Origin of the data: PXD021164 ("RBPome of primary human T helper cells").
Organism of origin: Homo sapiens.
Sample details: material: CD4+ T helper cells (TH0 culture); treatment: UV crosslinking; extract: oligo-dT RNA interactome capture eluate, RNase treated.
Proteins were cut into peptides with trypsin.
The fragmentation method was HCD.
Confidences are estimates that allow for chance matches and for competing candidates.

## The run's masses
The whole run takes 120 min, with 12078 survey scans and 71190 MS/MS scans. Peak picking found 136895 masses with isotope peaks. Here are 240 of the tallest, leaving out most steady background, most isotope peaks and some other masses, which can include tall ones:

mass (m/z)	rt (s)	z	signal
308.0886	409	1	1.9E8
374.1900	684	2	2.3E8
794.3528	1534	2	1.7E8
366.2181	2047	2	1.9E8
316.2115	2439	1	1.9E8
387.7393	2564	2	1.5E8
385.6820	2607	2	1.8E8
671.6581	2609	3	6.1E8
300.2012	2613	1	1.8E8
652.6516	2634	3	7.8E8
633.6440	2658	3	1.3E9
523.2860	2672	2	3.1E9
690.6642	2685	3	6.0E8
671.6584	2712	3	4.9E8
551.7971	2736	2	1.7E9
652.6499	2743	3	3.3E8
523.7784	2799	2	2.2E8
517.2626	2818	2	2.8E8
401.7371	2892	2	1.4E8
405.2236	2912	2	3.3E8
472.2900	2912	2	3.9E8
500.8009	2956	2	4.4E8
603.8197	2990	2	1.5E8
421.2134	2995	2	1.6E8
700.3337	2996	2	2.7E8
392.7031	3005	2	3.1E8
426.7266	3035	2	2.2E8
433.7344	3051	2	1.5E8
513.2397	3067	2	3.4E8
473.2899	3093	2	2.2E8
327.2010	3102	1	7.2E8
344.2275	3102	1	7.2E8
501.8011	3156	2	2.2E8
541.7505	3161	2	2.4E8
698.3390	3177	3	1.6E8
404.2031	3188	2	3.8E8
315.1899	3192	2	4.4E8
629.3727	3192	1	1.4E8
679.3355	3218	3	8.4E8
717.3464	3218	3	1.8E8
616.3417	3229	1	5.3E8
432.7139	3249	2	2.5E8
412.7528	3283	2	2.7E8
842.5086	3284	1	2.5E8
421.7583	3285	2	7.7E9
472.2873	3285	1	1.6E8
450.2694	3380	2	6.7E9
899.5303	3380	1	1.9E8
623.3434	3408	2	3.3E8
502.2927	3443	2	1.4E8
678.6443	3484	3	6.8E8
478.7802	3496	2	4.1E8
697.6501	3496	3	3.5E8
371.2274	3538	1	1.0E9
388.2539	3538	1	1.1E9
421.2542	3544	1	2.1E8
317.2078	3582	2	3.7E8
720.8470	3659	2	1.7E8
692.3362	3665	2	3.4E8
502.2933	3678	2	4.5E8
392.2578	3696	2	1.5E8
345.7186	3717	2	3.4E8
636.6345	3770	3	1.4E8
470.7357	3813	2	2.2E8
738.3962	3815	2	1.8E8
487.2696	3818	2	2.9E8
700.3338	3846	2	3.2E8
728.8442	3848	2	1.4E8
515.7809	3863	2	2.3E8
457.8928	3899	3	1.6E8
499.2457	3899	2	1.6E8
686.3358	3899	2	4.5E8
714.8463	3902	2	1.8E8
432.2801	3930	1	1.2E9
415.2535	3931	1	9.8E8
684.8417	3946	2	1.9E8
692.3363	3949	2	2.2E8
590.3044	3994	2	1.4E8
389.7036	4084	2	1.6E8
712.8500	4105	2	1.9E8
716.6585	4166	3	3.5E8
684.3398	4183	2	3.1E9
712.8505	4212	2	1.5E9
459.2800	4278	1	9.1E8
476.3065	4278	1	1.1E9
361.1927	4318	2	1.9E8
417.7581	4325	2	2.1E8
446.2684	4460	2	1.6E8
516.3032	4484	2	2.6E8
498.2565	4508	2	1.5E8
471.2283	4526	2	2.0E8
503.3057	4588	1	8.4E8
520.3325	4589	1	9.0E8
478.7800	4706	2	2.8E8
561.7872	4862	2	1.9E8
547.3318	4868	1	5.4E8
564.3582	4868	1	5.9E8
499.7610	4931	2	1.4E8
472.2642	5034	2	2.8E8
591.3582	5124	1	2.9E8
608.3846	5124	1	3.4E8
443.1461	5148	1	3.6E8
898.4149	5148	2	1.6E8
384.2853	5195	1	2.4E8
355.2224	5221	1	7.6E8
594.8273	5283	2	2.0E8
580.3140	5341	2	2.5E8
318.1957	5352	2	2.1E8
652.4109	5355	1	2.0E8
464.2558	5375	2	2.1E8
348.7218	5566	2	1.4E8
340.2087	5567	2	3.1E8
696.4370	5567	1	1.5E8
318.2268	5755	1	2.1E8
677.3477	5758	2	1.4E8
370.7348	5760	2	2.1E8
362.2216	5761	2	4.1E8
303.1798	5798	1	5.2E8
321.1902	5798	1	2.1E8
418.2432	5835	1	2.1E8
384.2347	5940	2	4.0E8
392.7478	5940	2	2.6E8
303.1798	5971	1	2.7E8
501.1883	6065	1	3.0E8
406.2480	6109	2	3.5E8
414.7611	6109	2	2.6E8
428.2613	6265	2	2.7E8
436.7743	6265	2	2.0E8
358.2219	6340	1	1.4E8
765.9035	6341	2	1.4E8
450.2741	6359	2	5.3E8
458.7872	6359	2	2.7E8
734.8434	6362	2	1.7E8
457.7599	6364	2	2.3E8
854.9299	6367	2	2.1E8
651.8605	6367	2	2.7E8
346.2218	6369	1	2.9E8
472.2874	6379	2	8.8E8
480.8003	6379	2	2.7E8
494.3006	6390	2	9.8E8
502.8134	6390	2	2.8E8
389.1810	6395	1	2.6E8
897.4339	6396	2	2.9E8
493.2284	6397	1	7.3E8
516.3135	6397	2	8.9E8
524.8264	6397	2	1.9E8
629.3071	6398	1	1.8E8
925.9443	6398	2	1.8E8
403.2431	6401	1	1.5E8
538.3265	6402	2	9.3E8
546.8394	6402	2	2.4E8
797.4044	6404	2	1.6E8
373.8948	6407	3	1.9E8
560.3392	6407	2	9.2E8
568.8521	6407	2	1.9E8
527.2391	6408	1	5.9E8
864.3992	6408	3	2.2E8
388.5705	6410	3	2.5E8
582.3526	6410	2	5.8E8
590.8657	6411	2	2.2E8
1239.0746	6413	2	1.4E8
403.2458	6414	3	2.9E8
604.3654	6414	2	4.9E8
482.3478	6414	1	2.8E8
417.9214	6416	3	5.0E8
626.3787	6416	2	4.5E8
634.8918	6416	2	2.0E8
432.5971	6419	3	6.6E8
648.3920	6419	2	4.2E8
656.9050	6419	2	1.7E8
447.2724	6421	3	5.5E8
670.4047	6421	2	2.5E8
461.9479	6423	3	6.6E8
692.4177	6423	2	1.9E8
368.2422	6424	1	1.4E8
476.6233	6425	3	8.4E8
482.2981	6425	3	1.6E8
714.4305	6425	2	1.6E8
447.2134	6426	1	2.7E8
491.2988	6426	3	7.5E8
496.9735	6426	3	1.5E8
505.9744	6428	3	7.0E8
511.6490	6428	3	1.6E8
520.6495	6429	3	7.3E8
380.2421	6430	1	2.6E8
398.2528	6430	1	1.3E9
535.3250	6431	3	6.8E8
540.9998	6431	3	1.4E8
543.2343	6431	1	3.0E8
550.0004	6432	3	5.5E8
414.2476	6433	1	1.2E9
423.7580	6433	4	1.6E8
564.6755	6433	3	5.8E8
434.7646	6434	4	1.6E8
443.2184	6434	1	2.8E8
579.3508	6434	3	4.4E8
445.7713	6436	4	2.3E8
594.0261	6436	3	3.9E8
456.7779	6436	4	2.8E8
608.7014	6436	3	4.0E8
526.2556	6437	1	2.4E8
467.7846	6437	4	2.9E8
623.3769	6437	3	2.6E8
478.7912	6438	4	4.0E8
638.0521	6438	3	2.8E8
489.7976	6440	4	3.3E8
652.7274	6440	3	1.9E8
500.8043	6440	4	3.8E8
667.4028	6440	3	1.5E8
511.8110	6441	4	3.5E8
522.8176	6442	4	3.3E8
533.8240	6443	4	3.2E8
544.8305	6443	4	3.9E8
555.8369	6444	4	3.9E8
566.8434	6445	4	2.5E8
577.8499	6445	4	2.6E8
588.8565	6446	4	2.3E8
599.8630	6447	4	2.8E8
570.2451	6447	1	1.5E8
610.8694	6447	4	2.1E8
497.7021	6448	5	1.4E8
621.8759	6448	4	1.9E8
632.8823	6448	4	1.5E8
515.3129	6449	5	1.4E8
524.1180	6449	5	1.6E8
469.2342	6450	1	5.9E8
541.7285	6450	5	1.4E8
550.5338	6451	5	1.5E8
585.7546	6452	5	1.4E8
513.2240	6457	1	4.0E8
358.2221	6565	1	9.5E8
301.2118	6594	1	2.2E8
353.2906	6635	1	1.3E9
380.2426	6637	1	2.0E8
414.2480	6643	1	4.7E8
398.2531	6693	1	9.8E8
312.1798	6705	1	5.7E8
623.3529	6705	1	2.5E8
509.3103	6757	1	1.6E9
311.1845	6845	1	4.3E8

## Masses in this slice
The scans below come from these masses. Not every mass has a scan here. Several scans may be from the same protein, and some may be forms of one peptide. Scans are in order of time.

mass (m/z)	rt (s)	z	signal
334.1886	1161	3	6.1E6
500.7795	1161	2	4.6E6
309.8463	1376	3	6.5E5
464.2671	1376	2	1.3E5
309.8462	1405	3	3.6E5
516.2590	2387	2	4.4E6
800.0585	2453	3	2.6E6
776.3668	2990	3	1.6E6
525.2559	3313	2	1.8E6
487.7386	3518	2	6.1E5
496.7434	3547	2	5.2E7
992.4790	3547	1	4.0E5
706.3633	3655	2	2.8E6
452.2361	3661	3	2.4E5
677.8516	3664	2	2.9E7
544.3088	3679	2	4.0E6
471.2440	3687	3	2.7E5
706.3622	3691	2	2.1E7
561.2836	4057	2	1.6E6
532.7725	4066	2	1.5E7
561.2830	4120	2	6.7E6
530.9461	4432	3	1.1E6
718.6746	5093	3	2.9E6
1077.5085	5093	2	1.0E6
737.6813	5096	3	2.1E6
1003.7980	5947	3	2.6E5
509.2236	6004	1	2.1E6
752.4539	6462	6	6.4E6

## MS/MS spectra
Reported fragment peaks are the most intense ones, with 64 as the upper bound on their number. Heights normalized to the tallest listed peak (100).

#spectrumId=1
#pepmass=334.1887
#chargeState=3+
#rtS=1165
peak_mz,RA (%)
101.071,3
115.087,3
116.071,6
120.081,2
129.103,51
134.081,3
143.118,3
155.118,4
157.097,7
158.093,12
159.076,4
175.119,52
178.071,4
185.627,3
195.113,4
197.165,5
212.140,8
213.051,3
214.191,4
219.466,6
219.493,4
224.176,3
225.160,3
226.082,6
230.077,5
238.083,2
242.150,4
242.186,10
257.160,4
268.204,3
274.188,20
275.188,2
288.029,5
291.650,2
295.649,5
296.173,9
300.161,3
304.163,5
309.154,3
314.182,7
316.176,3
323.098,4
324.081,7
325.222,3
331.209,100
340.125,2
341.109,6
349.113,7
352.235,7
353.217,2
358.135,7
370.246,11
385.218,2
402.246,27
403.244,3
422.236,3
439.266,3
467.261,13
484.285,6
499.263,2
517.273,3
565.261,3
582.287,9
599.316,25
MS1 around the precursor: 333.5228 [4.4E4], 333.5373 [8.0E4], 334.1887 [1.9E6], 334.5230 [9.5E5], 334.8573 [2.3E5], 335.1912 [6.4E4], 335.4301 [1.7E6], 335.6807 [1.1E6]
Possible identities:
* KIQNDAGVR (very strong)
What each peak is: 101.071 imm Q, 129.103 GV-CO internal, 157.097 GV internal, 158.093 y1-NH3, 175.119 y1, 185.627 b3++, 214.191 a2, 224.176 b2-H2O, 225.160 b2-NH3, 230.077 ND internal, 242.150 IQ internal, 242.186 b2, 257.160 y2-NH3, 274.188 y2, 291.650 b5-NH3++, 300.161 b5++, 314.182 y3-NH3, 331.209 y3, 352.235 b3-H2O, 353.217 b3-NH3, 358.135 QND internal, 370.246 b3, 385.218 y4-NH3, 402.246 y4, 467.261 b4-NH3, 484.285 b4, 499.263 y5-H2O, 517.273 y5, 582.287 b5-NH3, 599.316 b5

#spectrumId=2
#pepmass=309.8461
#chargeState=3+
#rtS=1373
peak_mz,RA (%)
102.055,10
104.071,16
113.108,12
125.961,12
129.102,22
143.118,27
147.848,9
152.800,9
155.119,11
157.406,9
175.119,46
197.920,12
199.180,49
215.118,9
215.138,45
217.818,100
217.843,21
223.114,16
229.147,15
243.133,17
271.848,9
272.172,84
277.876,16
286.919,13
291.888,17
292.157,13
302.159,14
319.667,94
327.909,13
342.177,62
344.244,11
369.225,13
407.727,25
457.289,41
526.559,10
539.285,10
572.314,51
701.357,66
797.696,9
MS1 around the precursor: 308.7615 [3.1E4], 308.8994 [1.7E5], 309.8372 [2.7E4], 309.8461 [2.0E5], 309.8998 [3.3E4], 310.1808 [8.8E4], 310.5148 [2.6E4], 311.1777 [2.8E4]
Possible identities:
* LIEDK[Carbamidomethyl]PR (strong)
What each peak is: 102.055 imm E, 175.119 y1, 199.180 a2, 215.138 IE-CO internal, 229.147 y3++, 243.133 IE internal, 272.172 y2, 342.177 y5-H2O++, 407.727 y6++, 457.289 y3, 572.314 y4, 701.357 y5

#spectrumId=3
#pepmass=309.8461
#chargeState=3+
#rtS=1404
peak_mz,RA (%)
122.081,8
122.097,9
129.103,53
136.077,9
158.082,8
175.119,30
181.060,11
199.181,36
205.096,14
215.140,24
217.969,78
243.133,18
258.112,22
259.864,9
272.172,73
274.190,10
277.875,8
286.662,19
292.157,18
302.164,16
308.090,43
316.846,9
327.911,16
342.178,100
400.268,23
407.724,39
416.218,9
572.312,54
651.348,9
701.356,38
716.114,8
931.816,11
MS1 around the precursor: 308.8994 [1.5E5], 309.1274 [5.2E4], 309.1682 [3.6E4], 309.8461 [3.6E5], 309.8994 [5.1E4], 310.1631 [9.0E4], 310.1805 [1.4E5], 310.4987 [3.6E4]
Same precursor as scan 2. A modification may sit on another residue here, which would move the fragments between the two sites. Recurring here: that scan's y1, y2, y4, y5 and y6++.
Possible identities:
* LIED[Carbamidomethyl]KPR (moderate)
What each peak is: 175.119 y1, 199.181 a2, 215.140 IE-CO internal, 243.133 IE internal, 272.172 y2, 286.662 y4++, 342.178 y5-H2O++, 400.268 y3, 407.724 y6++, 572.312 y4, 701.356 y5

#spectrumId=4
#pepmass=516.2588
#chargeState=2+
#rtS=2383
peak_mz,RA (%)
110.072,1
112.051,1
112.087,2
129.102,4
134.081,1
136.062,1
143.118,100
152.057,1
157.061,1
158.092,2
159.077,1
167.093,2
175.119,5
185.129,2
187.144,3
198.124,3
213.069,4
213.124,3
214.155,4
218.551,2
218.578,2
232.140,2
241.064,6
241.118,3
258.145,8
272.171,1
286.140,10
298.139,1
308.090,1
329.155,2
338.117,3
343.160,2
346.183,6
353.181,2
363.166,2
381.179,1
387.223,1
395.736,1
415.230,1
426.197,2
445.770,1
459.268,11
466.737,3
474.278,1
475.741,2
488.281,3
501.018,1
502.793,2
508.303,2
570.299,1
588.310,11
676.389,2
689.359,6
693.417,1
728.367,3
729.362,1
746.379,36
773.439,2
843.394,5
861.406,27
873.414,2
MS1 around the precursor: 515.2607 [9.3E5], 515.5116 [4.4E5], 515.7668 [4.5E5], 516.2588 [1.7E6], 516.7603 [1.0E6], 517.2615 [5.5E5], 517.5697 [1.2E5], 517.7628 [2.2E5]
Possible identities:
* [Carbamidomethyl]-LDGTEINGR (strong)
What each peak is: 112.087 imm R-NH3, 143.118 a1, 158.092 y1-NH3, 159.077 GT internal, 175.119 y1, 232.140 y2, 258.145 a2, 286.140 b2, 329.155 y3-NH3, 343.160 b3, 346.183 y3, 426.197 b4-H2O, 459.268 y4, 570.299 y5-H2O, 588.310 y5, 689.359 y6, 728.367 y7-H2O, 746.379 y7, 843.394 y8-H2O, 861.406 y8

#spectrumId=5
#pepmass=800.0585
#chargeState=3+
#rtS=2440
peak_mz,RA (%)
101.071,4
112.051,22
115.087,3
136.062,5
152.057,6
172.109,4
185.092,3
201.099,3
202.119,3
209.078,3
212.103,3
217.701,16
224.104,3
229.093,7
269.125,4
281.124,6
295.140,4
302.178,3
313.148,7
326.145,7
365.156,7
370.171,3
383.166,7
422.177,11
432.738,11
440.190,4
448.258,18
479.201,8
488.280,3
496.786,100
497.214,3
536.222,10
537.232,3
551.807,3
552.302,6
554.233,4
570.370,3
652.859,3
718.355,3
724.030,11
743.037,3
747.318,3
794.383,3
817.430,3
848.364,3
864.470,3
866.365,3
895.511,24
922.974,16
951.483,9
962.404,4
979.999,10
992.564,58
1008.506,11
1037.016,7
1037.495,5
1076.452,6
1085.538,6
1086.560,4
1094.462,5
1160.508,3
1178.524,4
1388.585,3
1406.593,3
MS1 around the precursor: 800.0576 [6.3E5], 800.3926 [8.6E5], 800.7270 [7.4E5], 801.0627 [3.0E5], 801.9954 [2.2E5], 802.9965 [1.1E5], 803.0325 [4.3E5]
Possible identities:
* GGGGPGGGGPGGGSAGGPSQPPGGGGPGIRK (strong)
What each peak is: 101.071 imm Q, 185.092 PS internal, 201.099 a4, 212.103 GGP internal, 229.093 b4, 269.125 GGGP internal, 295.140 PSQ-H2O internal, 313.148 PSQ internal, 326.145 b5, 365.156 b6-H2O, 370.171 GPSQ internal, 383.166 b6, 422.177 b7-H2O, 440.190 b7, 448.258 y10++, 479.201 b8-H2O, 496.786 y11++, 497.214 b8, 536.222 b9-H2O, 552.302 y12-NH3++, 554.233 b9, 570.370 y5, 652.859 y14++, 743.037 y28+++, 747.318 b12-H2O, 794.383 p-NH3+++, 817.430 y19++, 895.511 y10, 922.974 y22++, 951.483 y23++, 962.404 b15-H2O, 979.999 y24++, 992.564 y11, 1008.506 y25++, 1037.016 y26++, 1076.452 b17-H2O, 1085.538 y27++, 1094.462 b17, 1388.585 b20-H2O, 1406.593 b20

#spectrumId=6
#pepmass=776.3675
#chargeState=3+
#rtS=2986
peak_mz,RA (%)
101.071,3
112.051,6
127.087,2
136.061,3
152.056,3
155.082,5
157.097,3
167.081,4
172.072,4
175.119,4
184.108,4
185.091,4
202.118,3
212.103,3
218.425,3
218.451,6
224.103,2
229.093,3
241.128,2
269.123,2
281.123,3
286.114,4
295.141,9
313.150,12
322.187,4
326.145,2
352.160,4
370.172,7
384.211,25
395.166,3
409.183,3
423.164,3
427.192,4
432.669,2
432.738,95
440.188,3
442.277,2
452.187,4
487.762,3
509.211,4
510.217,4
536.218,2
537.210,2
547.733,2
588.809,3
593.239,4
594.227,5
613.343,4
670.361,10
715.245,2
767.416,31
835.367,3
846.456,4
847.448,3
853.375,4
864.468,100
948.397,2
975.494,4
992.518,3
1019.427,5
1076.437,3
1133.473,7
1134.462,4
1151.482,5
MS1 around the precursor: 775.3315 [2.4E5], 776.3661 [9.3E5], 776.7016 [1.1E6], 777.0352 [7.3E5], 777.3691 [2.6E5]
Possible identities:
* [Carbamidomethyl]-GGGGPGGGGPGGGSAGGPSQPPGGGGPGIR (very weak)
What each peak is: 101.071 imm Q, 127.087 GP-CO internal, 155.082 GP internal, 157.097 PS-CO internal, 167.081 PS-H2O internal, 172.072 b2, 175.119 y1, 185.091 PS internal, 212.103 GGP internal, 229.093 b3, 269.123 GGGP internal, 286.114 b4, 295.141 PSQ-H2O internal, 313.150 PSQ internal, 326.145 PGGGG internal, 370.172 GPSQ internal, 384.211 y9++, 427.192 PGGGSA internal, 432.738 y10++, 440.188 b6, 442.277 y4, 536.218 b8-H2O, 588.809 y13++, 593.239 b9-H2O, 613.343 y7, 670.361 y8, 767.416 y9, 847.448 y10-NH3, 864.468 y10, 948.397 b14-H2O, 975.494 y11-NH3, 992.518 y11, 1019.427 b15-H2O, 1133.473 b17-H2O, 1151.482 b17

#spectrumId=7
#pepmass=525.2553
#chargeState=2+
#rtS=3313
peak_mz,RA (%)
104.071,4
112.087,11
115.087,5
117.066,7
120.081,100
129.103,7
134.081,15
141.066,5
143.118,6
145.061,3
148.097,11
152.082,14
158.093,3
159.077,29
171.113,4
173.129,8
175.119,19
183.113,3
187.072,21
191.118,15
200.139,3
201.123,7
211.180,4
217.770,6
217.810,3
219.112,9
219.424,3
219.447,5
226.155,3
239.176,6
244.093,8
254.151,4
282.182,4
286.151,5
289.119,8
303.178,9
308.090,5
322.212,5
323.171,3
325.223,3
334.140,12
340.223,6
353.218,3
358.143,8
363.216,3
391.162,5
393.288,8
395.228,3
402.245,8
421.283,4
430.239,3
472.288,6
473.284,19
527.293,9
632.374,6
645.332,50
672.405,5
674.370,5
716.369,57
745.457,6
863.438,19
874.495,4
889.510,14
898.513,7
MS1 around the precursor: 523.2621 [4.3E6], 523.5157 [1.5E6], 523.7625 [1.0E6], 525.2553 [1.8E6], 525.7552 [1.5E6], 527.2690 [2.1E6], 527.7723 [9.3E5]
Possible identities:
* DAFAD[Carbamidomethyl]AVQR (strong)
What each peak is: 112.087 imm R-NH3, 120.081 imm F, 143.118 AV-CO internal, 158.093 y1-NH3, 159.077 a2, 171.113 AV internal, 175.119 y1, 187.072 b2, 191.118 AF-CO internal, 219.112 AF internal, 244.093 AD[Carbamidomethyl] internal, 286.151 y2-NH3, 303.178 y2, 323.171 y5++, 334.140 b3, 391.162 FAD[Carbamidomethyl] internal, 402.245 y3, 473.284 y4, 645.332 y5, 716.369 y6, 863.438 y7

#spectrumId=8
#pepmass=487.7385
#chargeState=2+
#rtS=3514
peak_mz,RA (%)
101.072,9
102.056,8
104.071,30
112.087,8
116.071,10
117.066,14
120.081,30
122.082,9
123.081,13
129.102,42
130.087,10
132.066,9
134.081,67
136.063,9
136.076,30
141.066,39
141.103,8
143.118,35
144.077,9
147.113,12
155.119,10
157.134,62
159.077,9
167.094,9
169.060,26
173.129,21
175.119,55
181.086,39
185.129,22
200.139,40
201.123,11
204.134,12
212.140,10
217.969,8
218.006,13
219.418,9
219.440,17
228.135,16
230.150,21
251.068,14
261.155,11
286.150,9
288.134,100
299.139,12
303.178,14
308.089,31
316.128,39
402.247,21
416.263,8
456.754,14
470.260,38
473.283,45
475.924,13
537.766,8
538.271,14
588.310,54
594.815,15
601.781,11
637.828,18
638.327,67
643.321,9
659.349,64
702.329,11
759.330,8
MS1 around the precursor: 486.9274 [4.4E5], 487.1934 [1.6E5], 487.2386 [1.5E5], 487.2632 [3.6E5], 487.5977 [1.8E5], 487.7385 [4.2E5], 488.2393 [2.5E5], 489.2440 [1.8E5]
Relative to scan 7, this peptide measures about 75.03 Da lighter. The peaks in common include scan 7's y1, y2, y3 and y4.
Possible identities:
* D[Dehydrated]AFADAVQR (strong)
What each peak is: 101.072 imm Q, 112.087 imm R-NH3, 120.081 imm F, 141.066 a2, 169.060 b2, 175.119 y1, 286.150 y2-NH3, 288.134 a3, 303.178 y2, 316.128 b3, 402.247 y3, 473.283 y4, 588.310 y5, 659.349 y6

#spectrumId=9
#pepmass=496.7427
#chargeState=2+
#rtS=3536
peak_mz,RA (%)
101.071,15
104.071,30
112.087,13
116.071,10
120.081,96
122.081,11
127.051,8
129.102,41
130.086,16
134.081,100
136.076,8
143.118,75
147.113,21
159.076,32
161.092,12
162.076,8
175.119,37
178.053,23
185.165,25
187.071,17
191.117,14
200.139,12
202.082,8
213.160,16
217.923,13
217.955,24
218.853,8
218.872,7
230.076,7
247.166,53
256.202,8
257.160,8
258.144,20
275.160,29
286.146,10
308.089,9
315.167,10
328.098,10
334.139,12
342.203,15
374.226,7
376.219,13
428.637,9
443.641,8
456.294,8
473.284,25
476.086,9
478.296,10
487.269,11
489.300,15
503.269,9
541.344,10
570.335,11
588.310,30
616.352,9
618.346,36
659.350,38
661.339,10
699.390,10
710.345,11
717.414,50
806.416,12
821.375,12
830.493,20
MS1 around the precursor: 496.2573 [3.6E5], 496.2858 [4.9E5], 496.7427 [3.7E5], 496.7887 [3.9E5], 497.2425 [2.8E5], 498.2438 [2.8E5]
Relative to scan 7, the neutral mass is about 57.03 Da lighter. Recurring here: scan 7's b2, b3, y1 and y4. Shifted by that mass: scan 7's y5 to 588.310, y6 to 659.350, y7 to 806.416.
Possible identities:
* DAFADAVQR (very strong)
What each peak is: 101.071 imm Q, 112.087 imm R-NH3, 120.081 imm F, 159.076 a2, 175.119 y1, 187.071 b2, 334.139 b3, 473.284 y4, 588.310 y5, 659.350 y6, 806.416 y7

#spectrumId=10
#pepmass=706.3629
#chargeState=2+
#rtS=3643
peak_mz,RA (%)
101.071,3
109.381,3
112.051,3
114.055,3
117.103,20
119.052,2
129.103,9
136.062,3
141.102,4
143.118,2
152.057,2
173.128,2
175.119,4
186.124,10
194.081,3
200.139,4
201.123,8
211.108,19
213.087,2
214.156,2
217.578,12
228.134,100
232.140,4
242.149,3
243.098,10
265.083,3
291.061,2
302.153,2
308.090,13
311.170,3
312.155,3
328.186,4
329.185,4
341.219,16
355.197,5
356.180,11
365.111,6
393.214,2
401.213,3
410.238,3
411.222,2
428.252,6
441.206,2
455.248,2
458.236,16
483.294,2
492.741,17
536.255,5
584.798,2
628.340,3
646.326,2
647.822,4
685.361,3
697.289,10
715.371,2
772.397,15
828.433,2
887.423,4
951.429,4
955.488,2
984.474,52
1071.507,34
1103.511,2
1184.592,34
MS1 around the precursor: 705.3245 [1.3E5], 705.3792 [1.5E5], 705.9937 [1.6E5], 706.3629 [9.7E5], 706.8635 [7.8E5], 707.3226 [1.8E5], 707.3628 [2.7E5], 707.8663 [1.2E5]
Possible identities:
* VQISPDSGGLPE[Carbamidomethyl]R (moderate)
What each peak is: 101.071 imm Q, 173.128 IS-CO internal, 175.119 y1, 200.139 a2, 201.123 IS internal, 211.108 b2-NH3, 213.087 PD internal, 214.156 QI-CO internal, 228.134 b2, 242.149 QI internal, 311.170 QIS-H2O internal, 329.185 QIS internal, 341.219 b3, 410.238 b4-H2O, 411.222 b4-NH3, 428.252 b4, 441.206 y3-NH3, 458.236 y3, 492.741 y9++, 536.255 y10++, 628.340 y5, 647.822 y12-H2O++, 685.361 y6, 772.397 y7, 887.423 y8, 984.474 y9, 1071.507 y10, 1184.592 y11

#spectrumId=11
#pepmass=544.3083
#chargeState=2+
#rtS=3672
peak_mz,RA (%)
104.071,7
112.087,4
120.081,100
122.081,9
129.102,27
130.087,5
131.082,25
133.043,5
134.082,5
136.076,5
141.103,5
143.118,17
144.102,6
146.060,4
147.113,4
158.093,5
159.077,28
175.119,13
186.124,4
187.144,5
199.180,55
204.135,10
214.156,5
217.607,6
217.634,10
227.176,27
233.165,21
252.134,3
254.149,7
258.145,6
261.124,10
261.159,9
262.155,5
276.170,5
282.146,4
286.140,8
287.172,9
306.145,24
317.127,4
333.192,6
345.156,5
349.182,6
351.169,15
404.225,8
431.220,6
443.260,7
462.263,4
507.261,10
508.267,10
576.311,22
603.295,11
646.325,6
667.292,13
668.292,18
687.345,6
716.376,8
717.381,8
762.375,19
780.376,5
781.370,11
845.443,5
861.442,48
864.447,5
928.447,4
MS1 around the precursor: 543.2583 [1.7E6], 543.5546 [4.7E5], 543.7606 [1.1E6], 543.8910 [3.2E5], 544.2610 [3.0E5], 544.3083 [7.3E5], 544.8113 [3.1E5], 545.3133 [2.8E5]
Possible identities:
* LIVE[Carbamidomethyl]NLSSR (strong)
What each peak is: 112.087 imm R-NH3, 158.093 y1-NH3, 175.119 y1, 199.180 a2, 227.176 b2, 349.182 y3, 462.263 y4, 576.311 y5, 762.375 y6, 861.442 y7

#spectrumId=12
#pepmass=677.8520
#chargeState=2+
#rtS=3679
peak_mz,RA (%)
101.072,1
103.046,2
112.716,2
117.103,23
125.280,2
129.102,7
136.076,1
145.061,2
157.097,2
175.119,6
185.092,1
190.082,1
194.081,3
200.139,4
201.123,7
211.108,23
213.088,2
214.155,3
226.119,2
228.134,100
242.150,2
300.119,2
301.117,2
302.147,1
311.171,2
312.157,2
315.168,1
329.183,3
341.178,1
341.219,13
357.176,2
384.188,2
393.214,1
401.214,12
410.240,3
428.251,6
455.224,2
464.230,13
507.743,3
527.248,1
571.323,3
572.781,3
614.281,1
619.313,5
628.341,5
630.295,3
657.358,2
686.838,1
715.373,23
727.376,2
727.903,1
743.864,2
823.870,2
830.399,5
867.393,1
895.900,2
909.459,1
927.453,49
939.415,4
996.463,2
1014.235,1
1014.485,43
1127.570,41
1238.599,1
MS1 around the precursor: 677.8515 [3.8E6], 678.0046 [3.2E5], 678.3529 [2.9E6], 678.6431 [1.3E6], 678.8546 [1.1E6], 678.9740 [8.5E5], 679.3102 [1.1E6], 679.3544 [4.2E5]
Possible identities:
* VQISPDSGGLPER (very strong)
What each peak is: 101.072 imm Q, 145.061 SG internal, 157.097 SP-CO internal, 175.119 y1, 185.092 SP internal, 200.139 a2, 201.123 IS internal, 211.108 b2-NH3, 213.088 PD internal, 214.155 QI-CO internal, 228.134 b2, 242.150 QI internal, 300.119 SPD internal, 311.171 QIS-H2O internal, 315.168 SGGL internal, 329.183 QIS internal, 341.219 b3, 384.188 y3-NH3, 401.214 y3, 410.240 b4-H2O, 428.251 b4, 455.224 y9-H2O++, 464.230 y9++, 507.743 y10++, 527.248 PDSGGL internal, 571.323 y5, 619.313 y12-H2O++, 628.341 y6, 715.373 y7, 830.399 y8, 927.453 y9, 1014.485 y10, 1127.570 y11, 1238.599 y12-NH3

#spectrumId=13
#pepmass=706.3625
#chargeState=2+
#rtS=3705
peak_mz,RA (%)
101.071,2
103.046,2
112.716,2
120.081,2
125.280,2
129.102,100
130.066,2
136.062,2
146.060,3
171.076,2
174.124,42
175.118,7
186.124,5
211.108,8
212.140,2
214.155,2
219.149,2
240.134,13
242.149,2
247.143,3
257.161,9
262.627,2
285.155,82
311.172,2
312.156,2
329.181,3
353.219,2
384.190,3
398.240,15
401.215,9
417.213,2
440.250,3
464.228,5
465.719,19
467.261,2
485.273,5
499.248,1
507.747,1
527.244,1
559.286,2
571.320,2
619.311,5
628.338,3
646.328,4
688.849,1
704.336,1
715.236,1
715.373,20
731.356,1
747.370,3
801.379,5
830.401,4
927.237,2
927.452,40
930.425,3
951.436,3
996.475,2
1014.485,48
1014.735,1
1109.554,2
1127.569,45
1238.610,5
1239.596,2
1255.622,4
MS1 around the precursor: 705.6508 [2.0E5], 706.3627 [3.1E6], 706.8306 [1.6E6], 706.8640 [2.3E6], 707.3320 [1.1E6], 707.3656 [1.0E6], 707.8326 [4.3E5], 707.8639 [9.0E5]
Compared with scan 12, this peptide measures about 57.02 Da heavier. The peaks in common include scan 12's y6, y7, y8, y9, y9++, y10, y10++ and y11. Moved by the same mass: scan 12's b2 to 285.155, b3 to 398.240, b4 to 485.273.
Possible identities:
* [Carbamidomethyl]-VQISPDSGGLPER (strong)
What each peak is: 101.071 imm Q, 129.102 a1, 175.118 y1, 214.155 QI-CO internal, 242.149 QI internal, 257.161 a2, 285.155 b2, 311.172 QIS-H2O internal, 329.181 QIS internal, 384.190 y3-NH3, 398.240 b3, 401.215 y3, 464.228 y9++, 467.261 b4-H2O, 485.273 b4, 507.747 y10++, 527.244 PDSGGL internal, 571.320 y5, 619.311 y12-H2O++, 628.338 y6, 715.373 y7, 830.401 y8, 927.452 y9, 996.475 y10-H2O, 1014.485 y10, 1109.554 y11-H2O, 1127.569 y11, 1238.610 y12-NH3, 1255.622 y12

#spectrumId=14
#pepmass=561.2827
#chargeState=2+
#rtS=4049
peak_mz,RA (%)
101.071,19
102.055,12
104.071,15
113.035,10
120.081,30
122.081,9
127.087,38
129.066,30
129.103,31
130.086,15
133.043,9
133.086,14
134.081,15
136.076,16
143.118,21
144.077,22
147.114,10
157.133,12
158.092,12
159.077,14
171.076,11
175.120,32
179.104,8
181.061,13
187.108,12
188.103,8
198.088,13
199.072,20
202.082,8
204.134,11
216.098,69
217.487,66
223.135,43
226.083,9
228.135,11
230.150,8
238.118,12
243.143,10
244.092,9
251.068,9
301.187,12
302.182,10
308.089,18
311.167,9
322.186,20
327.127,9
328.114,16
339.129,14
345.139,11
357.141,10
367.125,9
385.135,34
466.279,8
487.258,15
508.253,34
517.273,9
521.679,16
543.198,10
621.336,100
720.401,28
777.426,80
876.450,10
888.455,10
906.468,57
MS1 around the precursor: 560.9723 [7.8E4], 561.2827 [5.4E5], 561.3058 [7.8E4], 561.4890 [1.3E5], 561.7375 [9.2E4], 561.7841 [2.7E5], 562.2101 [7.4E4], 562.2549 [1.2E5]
Possible identities:
* TNEGVIE[Carbamidomethyl]FR (strong)
What each peak is: 102.055 imm E, 120.081 imm F, 158.092 y1-NH3, 175.120 y1, 188.103 a2, 198.088 b2-H2O, 199.072 b2-NH3, 216.098 b2, 226.083 NE-H2O internal, 244.092 NE internal, 311.167 y4++, 322.186 y2, 327.127 b3-H2O, 328.114 b3-NH3, 345.139 b3, 385.135 b4-NH3, 508.253 y3, 621.336 y4, 720.401 y5, 777.426 y6, 888.455 y7-H2O, 906.468 y7

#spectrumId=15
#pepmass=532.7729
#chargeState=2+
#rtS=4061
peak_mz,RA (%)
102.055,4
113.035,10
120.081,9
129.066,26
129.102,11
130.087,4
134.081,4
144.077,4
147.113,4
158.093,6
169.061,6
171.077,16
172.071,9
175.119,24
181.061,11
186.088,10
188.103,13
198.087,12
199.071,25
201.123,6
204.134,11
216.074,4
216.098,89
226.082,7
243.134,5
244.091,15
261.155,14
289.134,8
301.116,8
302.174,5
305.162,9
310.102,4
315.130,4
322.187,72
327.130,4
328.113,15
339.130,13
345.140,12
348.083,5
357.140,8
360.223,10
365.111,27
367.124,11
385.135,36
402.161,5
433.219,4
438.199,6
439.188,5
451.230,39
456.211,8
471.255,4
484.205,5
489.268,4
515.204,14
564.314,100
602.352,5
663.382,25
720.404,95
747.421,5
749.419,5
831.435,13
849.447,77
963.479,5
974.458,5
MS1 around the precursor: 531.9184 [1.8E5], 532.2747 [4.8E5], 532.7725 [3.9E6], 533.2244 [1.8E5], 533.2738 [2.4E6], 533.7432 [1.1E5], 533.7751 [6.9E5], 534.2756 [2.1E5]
Relative to scan 14, the neutral mass is about 57.02 Da lighter. Recurring here: scan 14's b2, b3, y1 and y2. Shifted by that mass: that scan's y3 to 451.230, y4 to 564.314, y5 to 663.382, y6 to 720.404, y7 to 849.447.
Possible identities:
* TNEGVIEFR (very strong)
What each peak is: 102.055 imm E, 120.081 imm F, 158.093 y1-NH3, 175.119 y1, 188.103 a2, 198.087 b2-H2O, 199.071 b2-NH3, 216.098 b2, 226.082 NE-H2O internal, 243.134 IE internal, 244.091 NE internal, 301.116 NEG internal, 305.162 y2-NH3, 322.187 y2, 327.130 b3-H2O, 328.113 b3-NH3, 345.140 b3, 385.135 b4-NH3, 402.161 b4, 433.219 y3-H2O, 451.230 y3, 484.205 b5-NH3, 489.268 VIEF internal, 564.314 y4, 663.382 y5, 720.404 y6, 831.435 y7-H2O, 849.447 y7

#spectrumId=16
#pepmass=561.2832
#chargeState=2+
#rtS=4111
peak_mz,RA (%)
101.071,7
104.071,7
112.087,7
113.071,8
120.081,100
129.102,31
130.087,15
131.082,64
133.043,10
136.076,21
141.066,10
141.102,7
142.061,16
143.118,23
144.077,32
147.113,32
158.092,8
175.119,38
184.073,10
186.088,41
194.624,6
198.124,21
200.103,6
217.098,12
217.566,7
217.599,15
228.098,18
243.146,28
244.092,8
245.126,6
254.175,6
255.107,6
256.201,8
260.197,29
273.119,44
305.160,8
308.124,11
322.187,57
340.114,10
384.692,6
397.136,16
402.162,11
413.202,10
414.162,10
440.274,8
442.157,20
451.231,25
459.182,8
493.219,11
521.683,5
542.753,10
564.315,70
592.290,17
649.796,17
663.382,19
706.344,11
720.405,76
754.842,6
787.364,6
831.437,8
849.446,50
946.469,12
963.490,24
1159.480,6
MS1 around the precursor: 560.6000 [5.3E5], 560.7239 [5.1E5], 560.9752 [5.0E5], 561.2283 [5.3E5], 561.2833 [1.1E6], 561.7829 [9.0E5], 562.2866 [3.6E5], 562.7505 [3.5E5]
Against scan 15, the neutral mass is about 57.02 Da heavier. The peaks in common include that scan's y1, y2, y3, y4, y5, y6 and y7. Shifted by that mass: scan 15's b2 to 273.119, b3 to 402.162, b4 to 459.182.
Possible identities:
* [Carbamidomethyl]-TNEGVIEFR (strong)
What each peak is: 112.087 imm R-NH3, 120.081 imm F, 131.082 a1, 158.092 y1-NH3, 175.119 y1, 244.092 NE internal, 245.126 a2, 255.107 b2-H2O, 273.119 b2, 305.160 y2-NH3, 322.187 y2, 402.162 b3, 442.157 b4-NH3, 451.231 y3, 459.182 b4, 564.315 y4, 663.382 y5, 720.405 y6, 831.437 y7-H2O, 849.446 y7, 946.469 y8-NH3, 963.490 y8

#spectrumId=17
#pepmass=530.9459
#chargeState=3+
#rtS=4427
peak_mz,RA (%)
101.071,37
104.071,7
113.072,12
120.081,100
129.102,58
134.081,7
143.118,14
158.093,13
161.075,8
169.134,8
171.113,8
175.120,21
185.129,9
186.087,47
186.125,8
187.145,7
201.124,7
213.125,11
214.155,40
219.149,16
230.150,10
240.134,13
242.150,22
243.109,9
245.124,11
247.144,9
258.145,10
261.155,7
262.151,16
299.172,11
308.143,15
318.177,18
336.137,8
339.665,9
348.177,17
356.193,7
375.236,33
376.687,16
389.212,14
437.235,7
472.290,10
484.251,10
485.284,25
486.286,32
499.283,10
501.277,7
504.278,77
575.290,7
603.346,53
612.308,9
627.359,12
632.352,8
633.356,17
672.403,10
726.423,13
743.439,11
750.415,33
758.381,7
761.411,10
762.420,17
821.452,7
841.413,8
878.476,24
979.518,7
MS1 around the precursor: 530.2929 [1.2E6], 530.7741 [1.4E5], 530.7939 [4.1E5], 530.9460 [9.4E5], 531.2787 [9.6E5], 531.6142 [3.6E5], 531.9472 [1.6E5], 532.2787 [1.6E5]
Possible identities:
* [Carbamidomethyl]-AINQQTGAFVEISR (moderate)
What each peak is: 101.071 a1, 120.081 imm F, 158.093 y1-NH3, 175.120 y1, 201.124 IS internal, 214.155 a2, 219.149 FV-CO internal, 242.150 b2, 243.109 NQ internal, 245.124 y2-NH3, 247.144 FV internal, 262.151 y2, 356.193 b3, 375.236 y3, 484.251 b4, 504.278 y4, 603.346 y5, 612.308 b5, 750.415 y6, 821.452 y7, 841.413 b8, 878.476 y8, 979.518 y9

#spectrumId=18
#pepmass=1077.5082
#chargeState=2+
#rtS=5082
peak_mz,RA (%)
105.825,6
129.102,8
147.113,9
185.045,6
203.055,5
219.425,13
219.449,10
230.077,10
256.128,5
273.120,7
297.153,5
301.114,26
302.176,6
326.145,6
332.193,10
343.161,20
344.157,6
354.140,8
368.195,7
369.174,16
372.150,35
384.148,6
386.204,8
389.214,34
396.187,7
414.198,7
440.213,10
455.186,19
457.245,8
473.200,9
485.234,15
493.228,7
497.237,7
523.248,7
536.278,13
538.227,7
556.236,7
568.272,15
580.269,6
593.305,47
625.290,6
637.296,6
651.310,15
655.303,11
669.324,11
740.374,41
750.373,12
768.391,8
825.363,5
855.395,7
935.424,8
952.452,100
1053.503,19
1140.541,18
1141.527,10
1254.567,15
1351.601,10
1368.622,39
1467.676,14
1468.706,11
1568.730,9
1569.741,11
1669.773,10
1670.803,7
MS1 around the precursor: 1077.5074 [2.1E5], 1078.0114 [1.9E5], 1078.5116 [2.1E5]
Possible identities:
* IGGDAATTVNNSTPDFGFGGQK (very strong)
What each peak is: 129.102 y1-H2O, 147.113 y1, 230.077 GGD internal, 301.114 GGDA internal, 332.193 y3, 343.161 b4, 386.204 a5, 389.214 y4, 396.187 b5-H2O, 414.198 b5, 485.234 b6, 536.278 y5, 568.272 b7-H2O, 593.305 y6, 669.324 b8-H2O, 740.374 y7, 768.391 b9-H2O, 855.395 y8, 935.424 y9-NH3, 952.452 y9, 1053.503 y10, 1140.541 y11, 1254.567 y12, 1351.601 y13-NH3, 1368.622 y13, 1467.676 y14, 1568.730 y15, 1569.741 y15 isotope, 1669.773 y16

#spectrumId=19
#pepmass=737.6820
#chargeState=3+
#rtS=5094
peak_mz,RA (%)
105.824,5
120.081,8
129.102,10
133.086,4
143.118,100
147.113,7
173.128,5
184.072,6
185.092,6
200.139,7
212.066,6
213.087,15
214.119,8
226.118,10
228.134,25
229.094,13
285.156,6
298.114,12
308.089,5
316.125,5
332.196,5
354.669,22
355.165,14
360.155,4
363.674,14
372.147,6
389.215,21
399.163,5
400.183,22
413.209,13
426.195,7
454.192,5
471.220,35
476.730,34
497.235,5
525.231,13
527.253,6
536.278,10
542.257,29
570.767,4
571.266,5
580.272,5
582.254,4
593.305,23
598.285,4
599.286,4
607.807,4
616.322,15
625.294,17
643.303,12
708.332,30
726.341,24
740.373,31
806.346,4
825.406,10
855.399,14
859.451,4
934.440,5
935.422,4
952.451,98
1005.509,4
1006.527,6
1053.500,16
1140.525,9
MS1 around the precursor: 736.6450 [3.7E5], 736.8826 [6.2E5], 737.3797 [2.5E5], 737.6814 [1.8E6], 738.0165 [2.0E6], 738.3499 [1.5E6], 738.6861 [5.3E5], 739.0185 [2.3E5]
Against scan 18, the neutral mass is about 57.02 Da heavier. The peaks in common include that scan's y4, y5, y6, y7, y8, y9, y10 and y11. Shifted by that mass: scan 18's b4 to 400.183, b5 to 471.220, b6 to 542.257.
Possible identities:
* [Carbamidomethyl]-IGGDAATTVNNSTPDFGFGGQK (moderate)
What each peak is: 120.081 imm F, 129.102 y1-H2O, 143.118 a1, 147.113 y1, 185.092 PD-CO internal, 200.139 a2, 213.087 PD internal, 214.119 VN internal, 228.134 b2, 229.094 NN internal, 285.156 b3, 298.114 NNS-H2O internal, 316.125 NNS internal, 332.196 y3, 360.155 PDF internal, 389.215 y4, 400.183 b4, 471.220 b5, 476.730 y9++, 527.253 y10++, 536.278 y5, 542.257 b6, 570.767 y11++, 571.266 y11++ isotope, 593.305 y6, 625.294 b7-H2O, 643.303 b7, 726.341 b8-H2O, 740.373 y7, 825.406 b9-H2O, 855.399 y8, 934.440 y9-H2O, 935.422 y9-NH3, 952.451 y9, 1053.500 y10, 1140.525 y11

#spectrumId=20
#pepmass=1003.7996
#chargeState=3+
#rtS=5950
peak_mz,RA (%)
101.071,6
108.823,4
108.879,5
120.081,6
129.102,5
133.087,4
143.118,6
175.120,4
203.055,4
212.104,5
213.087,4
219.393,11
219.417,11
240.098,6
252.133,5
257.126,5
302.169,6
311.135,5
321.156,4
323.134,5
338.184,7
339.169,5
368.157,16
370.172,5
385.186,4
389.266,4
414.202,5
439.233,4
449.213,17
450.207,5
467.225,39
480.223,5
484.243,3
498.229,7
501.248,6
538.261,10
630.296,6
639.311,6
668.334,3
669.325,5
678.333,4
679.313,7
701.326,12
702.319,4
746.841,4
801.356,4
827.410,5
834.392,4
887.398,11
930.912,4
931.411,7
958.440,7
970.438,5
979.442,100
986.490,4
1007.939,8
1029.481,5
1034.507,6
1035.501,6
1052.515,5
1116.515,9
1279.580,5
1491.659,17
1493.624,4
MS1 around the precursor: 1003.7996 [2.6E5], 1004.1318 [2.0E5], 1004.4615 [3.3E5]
Possible identities:
* [Carbamidomethyl]-QAQVATGGGPGAPPGSQPDYSAAWAEYYR (very weak)
What each peak is: 101.071 imm Q, 175.120 y1, 212.104 GGP internal, 213.087 PD internal, 240.098 b2-NH3, 252.133 PPG internal, 257.126 b2, 321.156 y2-NH3, 338.184 y2, 339.169 PPGS internal, 368.157 b3-NH3, 370.172 PGSQ internal, 385.186 b3, 467.225 b4-NH3, 501.248 y3, 538.261 b5-NH3, 630.296 y4, 639.311 b6-NH3, 701.326 y5, 801.356 y13-H2O++, 827.410 b9, 887.398 y6, 930.912 y16++, 931.411 y16++ isotope, 958.440 y7, 970.438 y17-H2O++, 979.442 y17++, 1029.481 y8, 1034.507 b12-H2O, 1035.501 b12-NH3, 1052.515 b12, 1116.515 y9, 1279.580 y10, 1491.659 y12

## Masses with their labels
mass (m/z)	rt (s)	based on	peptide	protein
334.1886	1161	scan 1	KIQNDAGVR	KHSRP (or a close relative)
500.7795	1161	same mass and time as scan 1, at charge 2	KIQNDAGVR	KHSRP (or a close relative)
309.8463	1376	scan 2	LIEDK[Carbamidomethyl]PR	SRSF6
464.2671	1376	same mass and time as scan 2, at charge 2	LIEDK[Carbamidomethyl]PR	SRSF6
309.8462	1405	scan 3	LIED[Carbamidomethyl]KPR (uncertain)	SRSF6, if the peptide is right
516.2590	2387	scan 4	[Carbamidomethyl]-LDGTEINGR	SRSF6
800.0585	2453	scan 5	GGGGPGGGGPGGGSAGGPSQPPGGGGPGIRK	KHSRP
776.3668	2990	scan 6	[Carbamidomethyl]-GGGGPGGGGPGGGSAGGPSQPPGGGGPGIR (only a guess)	KHSRP, if the peptide is right
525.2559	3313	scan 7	DAFAD[Carbamidomethyl]AVQR	KHSRP
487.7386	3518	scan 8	D[Dehydrated]AFADAVQR	KHSRP
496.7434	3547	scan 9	DAFADAVQR	KHSRP
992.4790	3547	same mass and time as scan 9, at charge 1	DAFADAVQR	KHSRP
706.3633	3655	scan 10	VQISPDSGGLPE[Carbamidomethyl]R (uncertain)	KHSRP, if the peptide is right
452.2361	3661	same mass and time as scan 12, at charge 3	VQISPDSGGLPER	KHSRP
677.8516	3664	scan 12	VQISPDSGGLPER	KHSRP
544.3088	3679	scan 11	LIVE[Carbamidomethyl]NLSSR	SRSF6 (or a close relative)
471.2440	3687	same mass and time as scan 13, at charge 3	[Carbamidomethyl]-VQISPDSGGLPER	KHSRP
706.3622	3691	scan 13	[Carbamidomethyl]-VQISPDSGGLPER	KHSRP
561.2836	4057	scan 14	TNEGVIE[Carbamidomethyl]FR	SRSF6
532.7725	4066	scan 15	TNEGVIEFR	SRSF6
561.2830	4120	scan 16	[Carbamidomethyl]-TNEGVIEFR	SRSF6
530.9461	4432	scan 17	[Carbamidomethyl]-AINQQTGAFVEISR (uncertain)	KHSRP, if the peptide is right
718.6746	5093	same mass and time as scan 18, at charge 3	IGGDAATTVNNSTPDFGFGGQK	KHSRP
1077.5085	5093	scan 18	IGGDAATTVNNSTPDFGFGGQK	KHSRP
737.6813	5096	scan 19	[Carbamidomethyl]-IGGDAATTVNNSTPDFGFGGQK (uncertain)	KHSRP, if the peptide is right
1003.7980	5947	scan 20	[Carbamidomethyl]-QAQVATGGGPGAPPGSQPDYSAAWAEYYR (only a guess)	KHSRP, if the peptide is right
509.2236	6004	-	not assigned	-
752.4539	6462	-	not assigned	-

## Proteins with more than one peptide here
- Scans 1, 5, 7, 8, 9, 12, 13 and 18: 5 peptides of Far upstream element-binding protein 2 (KHSRP, Q92945). These scans cover residues 41-80, 88-109, 178-190 and 347-355 of its 711 residues. 1 of the peptides could also come from a close relative. Scans 6, 10, 17, 19 and 20 may belong here too.
- Scans 2, 4, 11, 14, 15 and 16: 4 peptides of Serine/arginine-rich splicing factor 6 (SRSF6, Q13247). These scans cover residues 112-120, 146-154, 166-174 and 178-184 of its 344 residues. 1 of the peptides could also come from a close relative. Scan 3 may belong here too.